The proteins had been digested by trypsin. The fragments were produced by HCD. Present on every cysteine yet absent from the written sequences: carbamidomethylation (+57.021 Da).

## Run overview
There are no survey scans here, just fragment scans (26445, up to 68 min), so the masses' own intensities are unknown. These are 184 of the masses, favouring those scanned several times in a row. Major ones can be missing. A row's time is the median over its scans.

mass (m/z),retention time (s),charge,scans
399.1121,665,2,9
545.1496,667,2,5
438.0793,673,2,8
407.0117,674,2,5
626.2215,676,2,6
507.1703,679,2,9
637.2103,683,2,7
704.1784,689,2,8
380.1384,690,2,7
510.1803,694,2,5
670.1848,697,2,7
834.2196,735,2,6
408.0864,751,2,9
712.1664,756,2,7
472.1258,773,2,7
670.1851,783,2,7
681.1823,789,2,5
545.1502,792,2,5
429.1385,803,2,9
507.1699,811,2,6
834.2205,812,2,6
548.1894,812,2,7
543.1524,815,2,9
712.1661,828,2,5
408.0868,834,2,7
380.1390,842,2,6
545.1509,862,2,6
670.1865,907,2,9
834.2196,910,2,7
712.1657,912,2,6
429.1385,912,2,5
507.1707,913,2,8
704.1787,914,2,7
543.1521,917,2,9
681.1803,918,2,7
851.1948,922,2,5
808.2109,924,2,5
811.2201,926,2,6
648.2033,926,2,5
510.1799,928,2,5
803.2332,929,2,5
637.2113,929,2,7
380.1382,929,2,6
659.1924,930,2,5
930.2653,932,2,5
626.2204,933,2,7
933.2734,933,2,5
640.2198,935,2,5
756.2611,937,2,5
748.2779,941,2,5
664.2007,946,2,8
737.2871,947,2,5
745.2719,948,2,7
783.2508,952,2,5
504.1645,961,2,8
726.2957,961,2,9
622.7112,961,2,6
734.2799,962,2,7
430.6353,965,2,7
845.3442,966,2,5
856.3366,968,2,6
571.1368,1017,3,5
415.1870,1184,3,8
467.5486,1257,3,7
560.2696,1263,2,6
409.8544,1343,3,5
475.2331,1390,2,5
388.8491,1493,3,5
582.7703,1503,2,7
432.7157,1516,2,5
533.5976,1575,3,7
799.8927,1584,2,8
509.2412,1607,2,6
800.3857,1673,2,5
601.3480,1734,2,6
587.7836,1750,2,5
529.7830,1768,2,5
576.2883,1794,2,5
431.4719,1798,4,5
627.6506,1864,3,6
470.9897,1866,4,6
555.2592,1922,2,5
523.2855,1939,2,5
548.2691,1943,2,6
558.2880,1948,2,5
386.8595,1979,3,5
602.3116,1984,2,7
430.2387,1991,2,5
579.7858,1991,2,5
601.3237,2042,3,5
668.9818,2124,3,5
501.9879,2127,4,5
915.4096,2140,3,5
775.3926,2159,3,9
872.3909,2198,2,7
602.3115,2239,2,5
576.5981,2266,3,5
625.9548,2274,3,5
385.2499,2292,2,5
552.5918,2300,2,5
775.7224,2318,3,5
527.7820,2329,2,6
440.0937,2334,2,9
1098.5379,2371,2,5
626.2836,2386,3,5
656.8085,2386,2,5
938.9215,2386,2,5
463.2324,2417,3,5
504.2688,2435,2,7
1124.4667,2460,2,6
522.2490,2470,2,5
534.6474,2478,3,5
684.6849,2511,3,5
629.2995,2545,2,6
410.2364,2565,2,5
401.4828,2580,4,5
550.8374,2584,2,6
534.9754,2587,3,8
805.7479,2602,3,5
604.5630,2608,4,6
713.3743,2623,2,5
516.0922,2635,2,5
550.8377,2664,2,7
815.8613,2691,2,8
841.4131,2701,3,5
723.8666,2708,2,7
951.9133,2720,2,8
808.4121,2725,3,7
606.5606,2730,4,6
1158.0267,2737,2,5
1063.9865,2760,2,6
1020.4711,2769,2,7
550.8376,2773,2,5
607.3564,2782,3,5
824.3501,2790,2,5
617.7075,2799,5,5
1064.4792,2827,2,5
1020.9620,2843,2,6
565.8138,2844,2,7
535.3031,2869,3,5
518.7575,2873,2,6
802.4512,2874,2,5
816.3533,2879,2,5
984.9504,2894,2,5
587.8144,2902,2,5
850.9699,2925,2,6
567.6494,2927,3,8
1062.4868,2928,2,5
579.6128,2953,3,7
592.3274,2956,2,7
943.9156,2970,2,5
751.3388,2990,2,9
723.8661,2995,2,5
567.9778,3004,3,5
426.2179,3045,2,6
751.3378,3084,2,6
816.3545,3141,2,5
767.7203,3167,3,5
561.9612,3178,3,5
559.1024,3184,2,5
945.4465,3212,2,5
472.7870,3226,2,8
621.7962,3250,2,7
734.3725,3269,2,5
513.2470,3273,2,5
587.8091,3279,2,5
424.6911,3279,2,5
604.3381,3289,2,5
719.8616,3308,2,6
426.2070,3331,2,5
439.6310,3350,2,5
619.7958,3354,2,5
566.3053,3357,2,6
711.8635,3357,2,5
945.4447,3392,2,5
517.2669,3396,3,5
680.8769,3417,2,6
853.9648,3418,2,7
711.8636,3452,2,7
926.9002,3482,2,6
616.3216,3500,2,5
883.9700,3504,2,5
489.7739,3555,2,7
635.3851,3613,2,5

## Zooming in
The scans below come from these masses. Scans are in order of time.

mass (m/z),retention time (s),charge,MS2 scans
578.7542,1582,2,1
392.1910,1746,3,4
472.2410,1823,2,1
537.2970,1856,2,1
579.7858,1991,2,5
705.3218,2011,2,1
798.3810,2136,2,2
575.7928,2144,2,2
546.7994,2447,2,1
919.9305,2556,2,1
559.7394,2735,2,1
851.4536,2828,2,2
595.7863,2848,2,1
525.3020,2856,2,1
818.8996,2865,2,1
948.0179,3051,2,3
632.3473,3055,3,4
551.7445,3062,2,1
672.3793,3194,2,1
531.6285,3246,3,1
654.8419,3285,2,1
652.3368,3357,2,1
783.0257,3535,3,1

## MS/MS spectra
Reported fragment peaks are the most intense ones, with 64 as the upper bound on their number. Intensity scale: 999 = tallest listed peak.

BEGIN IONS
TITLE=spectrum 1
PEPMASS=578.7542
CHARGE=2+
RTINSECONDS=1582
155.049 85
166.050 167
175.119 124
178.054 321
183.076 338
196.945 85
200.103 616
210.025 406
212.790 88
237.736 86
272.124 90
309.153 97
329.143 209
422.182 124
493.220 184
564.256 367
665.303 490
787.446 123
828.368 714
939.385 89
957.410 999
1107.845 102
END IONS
Peak identities: y1 +R = 175.119, y3 +CS = 422.182, y4 +A = 493.220, y5 +A = 564.256, y6 +T = 665.303, y7 +Y = 828.368, y8 +E = 957.410, b2 +AQ = 200.103, b3 +E = 329.143, b2-NH3 = 183.076
Top candidate: AQEYTAACSR (almost certain, 99%)

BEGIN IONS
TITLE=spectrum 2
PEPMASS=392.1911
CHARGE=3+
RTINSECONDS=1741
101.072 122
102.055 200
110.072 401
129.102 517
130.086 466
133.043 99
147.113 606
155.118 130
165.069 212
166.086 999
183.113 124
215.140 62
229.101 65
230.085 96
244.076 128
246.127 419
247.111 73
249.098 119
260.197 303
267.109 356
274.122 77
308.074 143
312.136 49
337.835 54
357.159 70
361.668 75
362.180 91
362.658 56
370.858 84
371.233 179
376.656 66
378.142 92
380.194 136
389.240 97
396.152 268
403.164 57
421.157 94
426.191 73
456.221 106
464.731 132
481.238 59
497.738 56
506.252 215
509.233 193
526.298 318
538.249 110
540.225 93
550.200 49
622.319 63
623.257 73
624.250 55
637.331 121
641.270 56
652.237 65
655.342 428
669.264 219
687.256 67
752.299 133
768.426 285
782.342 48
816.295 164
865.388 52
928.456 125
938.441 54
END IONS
Peak identities: y1 +K = 147.113, y2 +I = 260.197, y3 +E = 389.240, y4 +H = 526.298, y5 +E = 655.342, y6 +I = 768.426, y7 +C = 928.456, y7²⁺ = 464.731, y8²⁺ +M(ox) = 538.249, b2 +VM(ox) = 247.111, y1-H2O = 129.102, y1-NH3 = 130.086, y3-H2O = 371.233, y5-H2O = 637.331, y7-NH3²⁺ = 456.221, y8-CH4SO²⁺ = 506.252, b2-CH4SO = 183.113, b2-H2O = 229.101, p-CH4SO³⁺ = 370.858, internal IEH-H2O = 362.180, internal EHE-H2O = 378.142, internal IEH = 380.194, internal EHE = 396.152, internal CIE = 403.164, internal M(ox)CI = 421.157, internal IEHE = 509.233, internal CIEH = 540.225, internal M(ox)CIE = 550.200, Imm-E = 102.055, Imm-H = 110.072, Imm-C(cam) = 133.043
Top candidate: VM(ox)CIEHEIK (almost certain, 99%)

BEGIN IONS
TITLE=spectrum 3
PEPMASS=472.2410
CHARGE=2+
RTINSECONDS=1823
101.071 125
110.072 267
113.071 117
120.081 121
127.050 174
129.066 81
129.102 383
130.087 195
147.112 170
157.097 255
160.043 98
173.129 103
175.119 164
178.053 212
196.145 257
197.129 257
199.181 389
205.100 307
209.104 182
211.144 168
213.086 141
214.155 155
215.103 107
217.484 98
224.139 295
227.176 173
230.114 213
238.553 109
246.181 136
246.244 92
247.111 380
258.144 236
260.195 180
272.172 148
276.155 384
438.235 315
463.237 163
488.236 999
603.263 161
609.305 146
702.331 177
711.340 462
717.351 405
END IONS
Peak identities: y1 +K = 147.112, y2 +E = 276.155, y4 +PD = 488.236, y5 +D = 603.263, y6 +V = 702.331, y1-H2O = 129.102, y1-NH3 = 130.087, y2-H2O = 258.144, b2-H2O = 224.139, b4-H2O = 438.235, a1 = 101.071, a2 = 214.155, p-H2O²⁺ = 463.237
Top candidate: QLVDPDEK (almost certain, 99%)

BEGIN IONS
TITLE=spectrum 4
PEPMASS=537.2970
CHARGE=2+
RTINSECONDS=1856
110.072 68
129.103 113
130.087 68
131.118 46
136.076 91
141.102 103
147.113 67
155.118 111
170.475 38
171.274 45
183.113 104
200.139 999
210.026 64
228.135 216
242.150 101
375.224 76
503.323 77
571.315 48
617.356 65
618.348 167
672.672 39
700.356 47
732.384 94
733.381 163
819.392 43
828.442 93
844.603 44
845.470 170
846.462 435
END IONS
Peak identities: y1 +K = 147.113, y3 +VE = 375.224, y4 +K = 503.323, y5 +N(deam) = 618.348, y6 +D = 733.381, y7 +L = 846.462, b2 +NI = 228.135, y1-H2O = 129.103, y1-NH3 = 130.087, y7-H2O = 828.442, a2 = 200.139
Top candidate: NILDN(deam)KVEK (almost certain, 98%)

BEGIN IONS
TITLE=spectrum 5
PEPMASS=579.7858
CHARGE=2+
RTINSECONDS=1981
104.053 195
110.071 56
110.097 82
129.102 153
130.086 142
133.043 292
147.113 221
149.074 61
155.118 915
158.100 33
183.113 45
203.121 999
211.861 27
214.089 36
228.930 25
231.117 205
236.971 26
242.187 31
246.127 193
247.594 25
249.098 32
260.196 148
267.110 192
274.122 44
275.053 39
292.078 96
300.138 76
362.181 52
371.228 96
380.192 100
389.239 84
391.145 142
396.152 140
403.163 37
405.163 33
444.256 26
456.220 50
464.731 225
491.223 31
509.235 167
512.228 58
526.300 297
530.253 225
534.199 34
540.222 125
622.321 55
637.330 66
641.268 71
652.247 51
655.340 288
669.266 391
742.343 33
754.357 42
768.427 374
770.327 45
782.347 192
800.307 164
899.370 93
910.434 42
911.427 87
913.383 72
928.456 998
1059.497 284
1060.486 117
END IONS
Against scan 2, this peptide measures about 15.99 Da lighter. The peaks in common include scan 2's y1, y2, y3, y4, y5, y6, y7 and y7²⁺. Shifted by that mass, divided by the ion's charge: scan 2's b2 to 231.117, y8²⁺ to 530.253.
Peak identities: y1 +K = 147.113, y2 +I = 260.196, y3 +E = 389.239, y4 +H = 526.300, y5 +E = 655.340, y6 +I = 768.427, y7 +C = 928.456, y7²⁺ = 464.731, y8 +M = 1059.497, y8²⁺ = 530.253, b2 +VM = 231.117, b3 +C = 391.145, b6 +IEH = 770.327, b7 +E = 899.370, y1-H2O = 129.102, y1-NH3 = 130.086, y2-H2O = 242.187, y3-H2O = 371.228, y5-H2O = 637.330, y7-H2O = 910.434, y7-NH3 = 911.427, y7-NH3²⁺ = 456.220, a2 = 203.121, internal CI-CO = 246.127, internal EH-H2O = 249.098, internal EH = 267.110, internal CI = 274.122, internal MC = 292.078, internal IEH-H2O = 362.181, internal IEH = 380.192, internal EHE = 396.152, internal CIE = 403.163, internal MCI = 405.163, internal IEHE = 509.235, internal CIEH = 540.222, Imm-M = 104.053, Imm-H = 110.071, Imm-C(cam) = 133.043
Top candidate: VMCIEHEIK (almost certain, 99%)

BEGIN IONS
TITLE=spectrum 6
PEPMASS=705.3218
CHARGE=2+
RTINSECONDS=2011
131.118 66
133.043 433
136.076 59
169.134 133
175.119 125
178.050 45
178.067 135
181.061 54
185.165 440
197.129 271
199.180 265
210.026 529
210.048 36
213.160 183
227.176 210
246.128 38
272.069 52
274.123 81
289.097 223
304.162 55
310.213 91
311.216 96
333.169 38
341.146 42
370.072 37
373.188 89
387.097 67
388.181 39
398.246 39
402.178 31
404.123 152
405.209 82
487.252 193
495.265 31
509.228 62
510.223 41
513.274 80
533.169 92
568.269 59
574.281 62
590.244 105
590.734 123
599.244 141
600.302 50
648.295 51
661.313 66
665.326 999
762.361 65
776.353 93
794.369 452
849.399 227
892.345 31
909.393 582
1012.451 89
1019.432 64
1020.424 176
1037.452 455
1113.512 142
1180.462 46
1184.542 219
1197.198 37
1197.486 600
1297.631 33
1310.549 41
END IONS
Peak identities: y1 +R = 175.119, y2 +E = 304.162, y3 +T = 405.209, y4 +Y = 568.269, y5 +P = 665.326, y5²⁺ = 333.169, y6 +E = 794.369, y7 +D = 909.393, y8 +Q = 1037.452, y9 +C = 1197.486, y9²⁺ = 599.244, y10 +L = 1310.549, b2 +VL = 213.160, b3 +C = 373.188, y3-NH3 = 388.181, y5-NH3 = 648.295, y6-H2O = 776.353, y8-H2O = 1019.432, y8-NH3 = 1020.424, y8-H2O²⁺ = 510.223, y9-NH3 = 1180.462, y9-H2O²⁺ = 590.244, y9-NH3²⁺ = 590.734, a2 = 185.165, internal LC-CO = 246.128, internal LC = 274.123, internal CQ = 289.097, internal LCQ = 402.178, internal CQD = 404.123, internal CQDE = 533.169, Imm-C(cam) = 133.043, Imm-Y = 136.076
Top candidate: VLCQDEPYTER (almost certain, 99%)

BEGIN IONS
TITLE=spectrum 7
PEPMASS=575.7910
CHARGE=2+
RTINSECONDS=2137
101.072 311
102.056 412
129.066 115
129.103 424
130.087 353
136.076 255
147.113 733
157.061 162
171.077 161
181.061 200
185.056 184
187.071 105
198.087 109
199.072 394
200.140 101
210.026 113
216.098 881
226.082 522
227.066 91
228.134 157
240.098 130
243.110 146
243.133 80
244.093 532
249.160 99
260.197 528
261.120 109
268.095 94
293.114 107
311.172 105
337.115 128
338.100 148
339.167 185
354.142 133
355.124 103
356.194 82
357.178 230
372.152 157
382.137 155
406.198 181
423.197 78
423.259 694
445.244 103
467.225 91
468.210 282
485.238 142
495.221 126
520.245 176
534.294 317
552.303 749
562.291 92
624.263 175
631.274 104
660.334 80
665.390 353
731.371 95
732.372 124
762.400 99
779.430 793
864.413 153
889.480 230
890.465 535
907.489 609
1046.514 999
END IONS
Peak identities: y1 +K = 147.113, y2 +L = 260.197, y3 +Y = 423.259, y4 +E = 552.303, y5 +I = 665.390, y6 +N = 779.430, y7 +Q = 907.489, b2 +NE = 244.093, b3 +Q = 372.152, y1-H2O = 129.103, y1-NH3 = 130.087, y4-H2O = 534.294, y6-NH3 = 762.400, y7-H2O = 889.480, y7-NH3 = 890.465, y7-H2O²⁺ = 445.244, b2-H2O = 226.082, b2-NH3 = 227.066, b3-H2O = 354.142, b3-NH3 = 355.124, a2 = 216.098, internal NI-CO = 200.140, internal NI = 228.134, internal QN = 243.110, internal IE = 243.133, internal EY = 293.114, internal NIE-H2O = 339.167, internal QNI = 356.194, internal NIE = 357.178, internal IEY = 406.198, internal EQNI = 485.238, Imm-Q = 101.072, Imm-E = 102.056, Imm-Y = 136.076
Top candidate: NEQNIEYLK (almost certain, 99%)

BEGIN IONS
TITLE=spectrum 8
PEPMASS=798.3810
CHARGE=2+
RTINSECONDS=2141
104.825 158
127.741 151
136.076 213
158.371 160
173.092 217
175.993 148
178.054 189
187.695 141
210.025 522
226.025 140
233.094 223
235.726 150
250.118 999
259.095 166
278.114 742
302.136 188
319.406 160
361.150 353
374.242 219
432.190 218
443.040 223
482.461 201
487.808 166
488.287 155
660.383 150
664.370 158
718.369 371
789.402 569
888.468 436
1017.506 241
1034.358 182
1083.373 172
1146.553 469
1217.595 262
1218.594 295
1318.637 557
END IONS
Peak identities: y4 = 374.242, y5 +N = 488.287, y7 +TE = 718.369, y8 +A = 789.402, y9 +V = 888.468, y10 +E = 1017.506, y11 +E = 1146.553, y12 +A = 1217.595, y13 +T = 1318.637, b2 +NY = 278.114, b3-H2O = 361.150, b4-H2O = 432.190, a2 = 250.118, internal TA = 173.092, Imm-Y = 136.076, y12 isotope = 1218.594
Top candidate: NYTAEEVATENGAVK (almost certain, 99%)

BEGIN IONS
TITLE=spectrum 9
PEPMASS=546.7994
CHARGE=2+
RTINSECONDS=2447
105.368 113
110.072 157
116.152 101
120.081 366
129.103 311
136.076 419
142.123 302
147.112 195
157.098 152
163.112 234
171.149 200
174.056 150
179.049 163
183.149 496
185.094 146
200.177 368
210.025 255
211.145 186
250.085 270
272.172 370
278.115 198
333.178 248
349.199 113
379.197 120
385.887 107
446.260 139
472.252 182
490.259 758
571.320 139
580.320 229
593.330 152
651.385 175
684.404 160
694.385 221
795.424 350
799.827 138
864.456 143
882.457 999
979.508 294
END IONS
Peak identities: y1 +K = 147.112, y3 +GE = 333.178, y4 +I = 446.260, y5 +F = 593.330, y6 +T = 694.385, y7 +T = 795.424, y8 +S = 882.457, y9 +P = 979.508, y9²⁺ = 490.259, b2 +LP = 211.145, y1-H2O = 129.103, y8-H2O = 864.456, a2 = 183.149, internal PS-CO = 157.098, internal PS = 185.094, Imm-F = 120.081
Top candidate: LPSTTFIGEK (almost certain, 99%)

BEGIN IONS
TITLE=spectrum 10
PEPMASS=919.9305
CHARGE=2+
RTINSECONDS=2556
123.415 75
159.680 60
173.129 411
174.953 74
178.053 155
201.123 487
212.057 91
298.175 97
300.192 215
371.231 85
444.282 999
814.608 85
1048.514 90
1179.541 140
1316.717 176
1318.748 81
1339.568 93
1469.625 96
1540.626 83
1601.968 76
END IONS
Peak identities: y4 = 444.282, y10 = 1048.514, b2 +TV = 201.123, b3 +V = 300.192, b4 +A = 371.231, a2 = 173.129, internal PSI = 298.175
Top candidate: TVVAECMEDSSSVPSIK (highly likely, 90%)

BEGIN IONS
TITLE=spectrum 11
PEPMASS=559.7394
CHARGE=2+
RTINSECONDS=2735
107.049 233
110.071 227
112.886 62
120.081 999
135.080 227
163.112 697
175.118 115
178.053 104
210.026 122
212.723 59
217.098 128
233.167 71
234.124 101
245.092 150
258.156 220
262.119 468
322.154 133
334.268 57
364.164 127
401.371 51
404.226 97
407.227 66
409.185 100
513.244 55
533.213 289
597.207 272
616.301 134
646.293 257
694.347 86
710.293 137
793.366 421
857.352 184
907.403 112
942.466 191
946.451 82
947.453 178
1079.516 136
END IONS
Peak identities: y1 +R = 175.118, y2 +M(ox) = 322.154, y4 +CD = 597.207, y5 +L = 710.293, y6 +F = 857.352, b2 +FN = 262.119, b3 +F = 409.185, y2-CH4SO = 258.156, y4-CH4SO = 533.213, y5-CH4SO = 646.293, y6-CH4SO = 793.366, y7-CH4SO = 907.403, b2-NH3 = 245.092, a2 = 234.124, Imm-F = 120.081
Top candidate: FNFLCDM(ox)R (almost certain, 99%)

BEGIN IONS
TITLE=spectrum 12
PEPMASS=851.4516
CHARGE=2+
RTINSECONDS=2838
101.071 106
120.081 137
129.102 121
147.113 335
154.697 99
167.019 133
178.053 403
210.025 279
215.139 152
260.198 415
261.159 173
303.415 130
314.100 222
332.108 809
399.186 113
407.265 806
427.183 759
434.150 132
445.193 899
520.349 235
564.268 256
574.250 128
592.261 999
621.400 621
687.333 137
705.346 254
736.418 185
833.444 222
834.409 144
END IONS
Peak identities: none
Top candidate: unidentified

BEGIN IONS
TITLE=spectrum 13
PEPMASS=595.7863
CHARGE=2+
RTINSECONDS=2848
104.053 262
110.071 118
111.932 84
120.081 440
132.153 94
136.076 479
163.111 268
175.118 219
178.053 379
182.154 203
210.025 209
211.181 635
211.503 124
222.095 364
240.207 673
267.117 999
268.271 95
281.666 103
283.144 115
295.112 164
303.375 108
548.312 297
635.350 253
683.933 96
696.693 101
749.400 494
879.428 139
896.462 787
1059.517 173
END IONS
Peak identities: y1 +R = 175.118, y4 +PYL = 548.312, y5 +S = 635.350, y6 +N = 749.400, y7 +F = 896.462, y8 +Y = 1059.517, b2 +MY = 295.112, y7-NH3 = 879.428, a2 = 267.117, Imm-M = 104.053, Imm-F = 120.081, Imm-Y = 136.076
Top candidate: MYFNSPYLR (almost certain, 99%)

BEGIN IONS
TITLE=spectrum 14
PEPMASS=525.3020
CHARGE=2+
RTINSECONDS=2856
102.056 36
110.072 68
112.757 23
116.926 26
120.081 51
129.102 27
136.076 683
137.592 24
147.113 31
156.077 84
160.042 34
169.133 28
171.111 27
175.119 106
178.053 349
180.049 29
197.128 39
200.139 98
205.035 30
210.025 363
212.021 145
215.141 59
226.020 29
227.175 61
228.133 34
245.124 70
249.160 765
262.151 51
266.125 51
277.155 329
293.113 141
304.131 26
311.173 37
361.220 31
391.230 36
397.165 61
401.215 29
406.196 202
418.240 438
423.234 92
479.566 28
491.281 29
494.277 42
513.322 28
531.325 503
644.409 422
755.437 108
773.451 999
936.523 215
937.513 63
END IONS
Peak identities: y1 +R = 175.119, y2 +S = 262.151, y3 +V = 361.220, y4 +G = 418.240, y5 +L = 531.325, y6 +I = 644.409, y7 +E = 773.451, y8 +Y = 936.523, b2 +LY = 277.155, b3 +E = 406.196, y2-NH3 = 245.124, y4-NH3 = 401.215, y7-H2O = 755.437, a2 = 249.160, internal LG = 171.111, internal IL = 227.175, internal YE = 293.113, Imm-E = 102.056, Imm-Y = 136.076
Top candidate: LYEILGVSR (almost certain, 99%)

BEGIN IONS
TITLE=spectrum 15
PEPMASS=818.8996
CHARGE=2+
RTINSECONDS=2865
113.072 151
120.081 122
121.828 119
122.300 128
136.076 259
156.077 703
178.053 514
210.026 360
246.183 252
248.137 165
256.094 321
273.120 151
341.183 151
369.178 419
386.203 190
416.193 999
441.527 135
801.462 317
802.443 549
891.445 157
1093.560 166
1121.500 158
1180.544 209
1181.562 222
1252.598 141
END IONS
Peak identities: y1 +H = 156.077, y3 +PY = 416.193, y7 = 891.445, b2 +R(cit)D = 273.120, b3 +L = 386.203, b10 = 1093.560, b2-NH3 = 256.094, b3-NH3 = 369.178, Imm-Y = 136.076
Top candidate: R(cit)DLASTTAYLQPYH (highly likely, 90%)

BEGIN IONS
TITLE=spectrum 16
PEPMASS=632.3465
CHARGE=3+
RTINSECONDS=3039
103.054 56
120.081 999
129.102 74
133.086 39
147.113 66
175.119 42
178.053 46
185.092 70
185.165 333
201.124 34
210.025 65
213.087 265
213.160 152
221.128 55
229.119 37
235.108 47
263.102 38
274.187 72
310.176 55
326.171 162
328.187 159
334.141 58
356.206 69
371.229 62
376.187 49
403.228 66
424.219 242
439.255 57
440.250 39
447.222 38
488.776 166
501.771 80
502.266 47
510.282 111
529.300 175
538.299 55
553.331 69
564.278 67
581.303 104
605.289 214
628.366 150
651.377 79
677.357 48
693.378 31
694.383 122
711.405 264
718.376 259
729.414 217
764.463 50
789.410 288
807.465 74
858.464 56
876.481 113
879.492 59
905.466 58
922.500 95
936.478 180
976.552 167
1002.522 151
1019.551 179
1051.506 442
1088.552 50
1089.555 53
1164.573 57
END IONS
Peak identities: y1 +K = 147.113, y2 +Y = 310.176, y3 +N = 424.219, y4 +R(cit) = 581.303, y5 +I = 694.383, y6 +I = 807.465, y7 +D = 922.500, y8 +P = 1019.551, y8²⁺ = 510.282, b3 +KEL = 371.229, b5 +SA = 529.300, b6 +V = 628.366, b7 +T = 729.414, b8 +F = 876.481, b10 +PD = 1088.552, y1-H2O = 129.102, y4-NH3 = 564.278, y5-NH3 = 677.357, y7-NH3 = 905.466, y8-NH3 = 1002.522, y8-NH3²⁺ = 501.771, b4-H2O = 440.250, b7-H2O = 711.405, b7-H2O²⁺ = 356.206, b8-H2O = 858.464, internal PD-CO = 185.092, internal LS = 201.124, internal PD = 213.087, internal DI = 229.119, internal PDI = 326.171, internal PDII = 439.255, Imm-F = 120.081, b10 isotope = 1089.555
Top candidate: KELSAVTFPDIIR(cit)NYK (highly likely, 90%)

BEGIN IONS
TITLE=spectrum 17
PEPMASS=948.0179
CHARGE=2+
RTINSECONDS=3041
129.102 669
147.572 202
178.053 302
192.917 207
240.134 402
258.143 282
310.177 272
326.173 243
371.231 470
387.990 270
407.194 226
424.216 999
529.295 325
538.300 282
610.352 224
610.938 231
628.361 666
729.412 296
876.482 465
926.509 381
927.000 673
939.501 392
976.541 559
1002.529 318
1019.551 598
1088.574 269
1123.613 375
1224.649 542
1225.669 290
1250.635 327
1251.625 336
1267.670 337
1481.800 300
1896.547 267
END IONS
The same neutral mass as scan 16, in a different charge state and at about the same time. A modification may sit on another residue here, which would move the fragments between the two sites. Recurring here: that scan's b3, b5, b6, b7, b8, b10, y2 and y8.
Peak identities: y2 +YK = 310.177, y8 = 1019.551, y10 +TF = 1267.670, b2 +KE = 258.143, b3 +L = 371.231, b5 +SA = 529.295, b6 +V = 628.361, b7 +T = 729.412, b8 +F = 876.482, b10 +PD = 1088.574, y1-H2O = 129.102, y3-H2O = 407.194, y8-NH3 = 1002.529, y10-NH3 = 1250.635, b2-H2O = 240.134, b6-H2O = 610.352, p-NH3²⁺ = 939.501, internal PDI = 326.173
Top candidate: KELSAVTFPDIIRN(deam)YK (highly likely, 90%)

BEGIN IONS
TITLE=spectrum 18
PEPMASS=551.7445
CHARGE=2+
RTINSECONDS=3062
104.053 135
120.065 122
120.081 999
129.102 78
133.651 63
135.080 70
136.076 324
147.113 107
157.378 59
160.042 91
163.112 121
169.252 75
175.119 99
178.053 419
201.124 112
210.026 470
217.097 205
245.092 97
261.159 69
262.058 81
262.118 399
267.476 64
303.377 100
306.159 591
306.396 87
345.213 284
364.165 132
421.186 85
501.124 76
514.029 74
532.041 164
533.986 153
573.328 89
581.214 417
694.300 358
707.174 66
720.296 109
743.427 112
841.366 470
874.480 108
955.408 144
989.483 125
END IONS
Relative to scan 11, this peptide measures about 15.99 Da lighter. The peaks in common include that scan's b2 and y1. Moved by the same mass: that scan's y2 to 306.159, y4 to 581.214, y5 to 694.300, y6 to 841.366.
Peak identities: y1 +R = 175.119, y2 +M = 306.159, y3 +D = 421.186, y4 +C = 581.214, y5 +L = 694.300, y6 +F = 841.366, y7 +N = 955.408, b2 +FN = 262.118, b2-NH3 = 245.092, internal FL = 261.159, Imm-M = 104.053, Imm-F = 120.081
Top candidate: FNFLCDMR (almost certain, 99%)

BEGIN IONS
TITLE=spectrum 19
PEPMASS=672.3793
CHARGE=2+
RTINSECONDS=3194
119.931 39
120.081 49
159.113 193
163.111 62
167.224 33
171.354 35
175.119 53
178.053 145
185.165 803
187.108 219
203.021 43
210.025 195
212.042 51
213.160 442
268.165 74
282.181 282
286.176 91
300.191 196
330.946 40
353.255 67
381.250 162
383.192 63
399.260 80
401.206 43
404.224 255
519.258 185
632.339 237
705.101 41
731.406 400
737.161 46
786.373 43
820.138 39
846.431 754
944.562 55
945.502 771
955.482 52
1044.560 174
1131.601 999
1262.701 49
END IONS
Peak identities: y1 +R = 175.119, y3 +QT = 404.224, y4 +D = 519.258, y5 +I = 632.339, y6 +V = 731.406, y7 +D = 846.431, y8 +V = 945.502, y9 +V = 1044.560, y10 +S = 1131.601, b2 +LV = 213.160, b3 +S = 300.191, b4 +V = 399.260, b3-H2O = 282.181, b4-H2O = 381.250, a2 = 185.165, internal VS-CO = 159.113, internal VS = 187.108, internal VSV-H2O = 268.165, internal VSV = 286.176, internal SVVD = 401.206
Top candidate: LVSVVDVIDQTR (almost certain, 99%)

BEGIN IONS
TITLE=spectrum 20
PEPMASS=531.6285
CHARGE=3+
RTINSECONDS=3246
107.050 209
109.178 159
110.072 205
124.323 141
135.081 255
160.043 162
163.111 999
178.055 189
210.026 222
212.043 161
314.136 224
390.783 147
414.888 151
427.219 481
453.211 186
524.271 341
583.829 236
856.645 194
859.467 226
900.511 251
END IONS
Peak identities: y7 = 859.467, y10²⁺ +PPL = 583.829, b3 +PSE = 314.136, b4 +L = 427.219, b5 +P = 524.271, internal SDLH = 453.211, Imm-H = 110.072
Top candidate: PSELPPLSDLHLFK (more likely than not, 80%); alternatively other (less likely, 20%)

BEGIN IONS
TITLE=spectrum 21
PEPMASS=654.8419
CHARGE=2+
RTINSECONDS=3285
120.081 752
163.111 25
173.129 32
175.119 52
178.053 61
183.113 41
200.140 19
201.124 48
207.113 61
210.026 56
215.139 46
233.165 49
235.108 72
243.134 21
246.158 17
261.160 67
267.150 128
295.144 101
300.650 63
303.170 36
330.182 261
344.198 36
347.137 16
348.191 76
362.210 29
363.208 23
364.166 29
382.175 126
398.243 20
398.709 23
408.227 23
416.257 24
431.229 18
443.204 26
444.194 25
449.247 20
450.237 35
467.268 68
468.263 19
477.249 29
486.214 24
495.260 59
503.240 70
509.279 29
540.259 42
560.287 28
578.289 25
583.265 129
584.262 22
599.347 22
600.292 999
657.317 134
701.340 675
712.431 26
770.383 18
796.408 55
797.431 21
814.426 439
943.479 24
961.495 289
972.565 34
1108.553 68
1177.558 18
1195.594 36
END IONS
Peak identities: y1 +R = 175.119, y2 +A = 246.158, y4 +PC = 503.240, y5 +P = 600.292, y5²⁺ = 300.650, y6 +T = 701.340, y7 +L = 814.426, y8 +F = 961.495, y9 +F = 1108.553, y10 +S = 1195.594, b2 +LS = 201.124, b3 +F = 348.191, b4 +F = 495.260, y4-NH3 = 486.214, y5-NH3 = 583.265, y7-H2O = 796.408, y7-H2O²⁺ = 398.709, y8-H2O = 943.479, b2-H2O = 183.113, b3-H2O = 330.182, b4-H2O = 477.249, a2 = 173.129, a4 = 467.268, internal SF-CO = 207.113, internal LT = 215.139, internal FL-CO = 233.165, internal SF = 235.108, internal FL = 261.160, internal FF-CO = 267.150, internal FF = 295.144, internal FLT-H2O = 344.198, internal FLT = 362.210, internal SFF-H2O = 364.166, internal SFF = 382.175, internal FFL = 408.227, internal FFLT = 509.279, Imm-F = 120.081
Top candidate: LSFFLTPPCAR (almost certain, 99%)

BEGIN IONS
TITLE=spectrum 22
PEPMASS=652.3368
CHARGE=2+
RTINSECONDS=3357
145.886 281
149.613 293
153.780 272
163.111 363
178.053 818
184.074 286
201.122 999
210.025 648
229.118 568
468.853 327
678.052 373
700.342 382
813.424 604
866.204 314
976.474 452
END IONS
Peak identities: y5 = 700.342, y6 +L = 813.424, y7 +Y = 976.474, b2 +DI = 229.118, a2 = 201.122
Top candidate: DIVYLYQFSR (highly likely, 90%)

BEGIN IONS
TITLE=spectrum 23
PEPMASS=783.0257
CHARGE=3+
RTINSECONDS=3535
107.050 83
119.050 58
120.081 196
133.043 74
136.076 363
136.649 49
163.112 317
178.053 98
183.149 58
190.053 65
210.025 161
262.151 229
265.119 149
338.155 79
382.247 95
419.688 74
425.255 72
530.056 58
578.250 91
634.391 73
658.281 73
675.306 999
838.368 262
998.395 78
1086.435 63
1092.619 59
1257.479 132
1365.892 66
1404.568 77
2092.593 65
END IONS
Peak identities: y2 +SR = 262.151, y5 +SND = 578.250, y6 +P = 675.306, y6²⁺ = 338.155, y7 +Y = 838.368, y7²⁺ = 419.688, y8 +C = 998.395, y11 +GDS = 1257.479, y6-NH3 = 658.281, a2 = 265.119, Imm-F = 120.081, Imm-C(cam) = 133.043, Imm-Y = 136.076
Top candidate: EYPLGRILFGDSCYPSNDSR as its M+1 isotope (highly likely, 90%)

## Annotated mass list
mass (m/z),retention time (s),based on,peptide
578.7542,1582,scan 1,AQEYTAACSR
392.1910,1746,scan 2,VM(ox)CIEHEIK
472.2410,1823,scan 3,QLVDPDEK
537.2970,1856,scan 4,NILDN(deam)KVEK
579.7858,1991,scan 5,VMCIEHEIK
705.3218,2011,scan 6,VLCQDEPYTER
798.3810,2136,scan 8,NYTAEEVATENGAVK
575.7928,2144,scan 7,NEQNIEYLK
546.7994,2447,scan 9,LPSTTFIGEK
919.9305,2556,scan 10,TVVAECMEDSSSVPSIK
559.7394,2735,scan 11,FNFLCDM(ox)R
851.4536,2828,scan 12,no label
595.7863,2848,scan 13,MYFNSPYLR
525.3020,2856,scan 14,LYEILGVSR
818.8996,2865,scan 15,R(cit)DLASTTAYLQPYH
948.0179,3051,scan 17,KELSAVTFPDIIRN(deam)YK
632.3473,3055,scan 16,KELSAVTFPDIIR(cit)NYK
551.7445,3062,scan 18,FNFLCDMR
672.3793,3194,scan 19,LVSVVDVIDQTR
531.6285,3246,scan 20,PSELPPLSDLHLFK (uncertain)
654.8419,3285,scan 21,LSFFLTPPCAR
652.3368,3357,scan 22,DIVYLYQFSR
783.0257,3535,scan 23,EYPLGRILFGDSCYPSNDSR as its M+1 isotope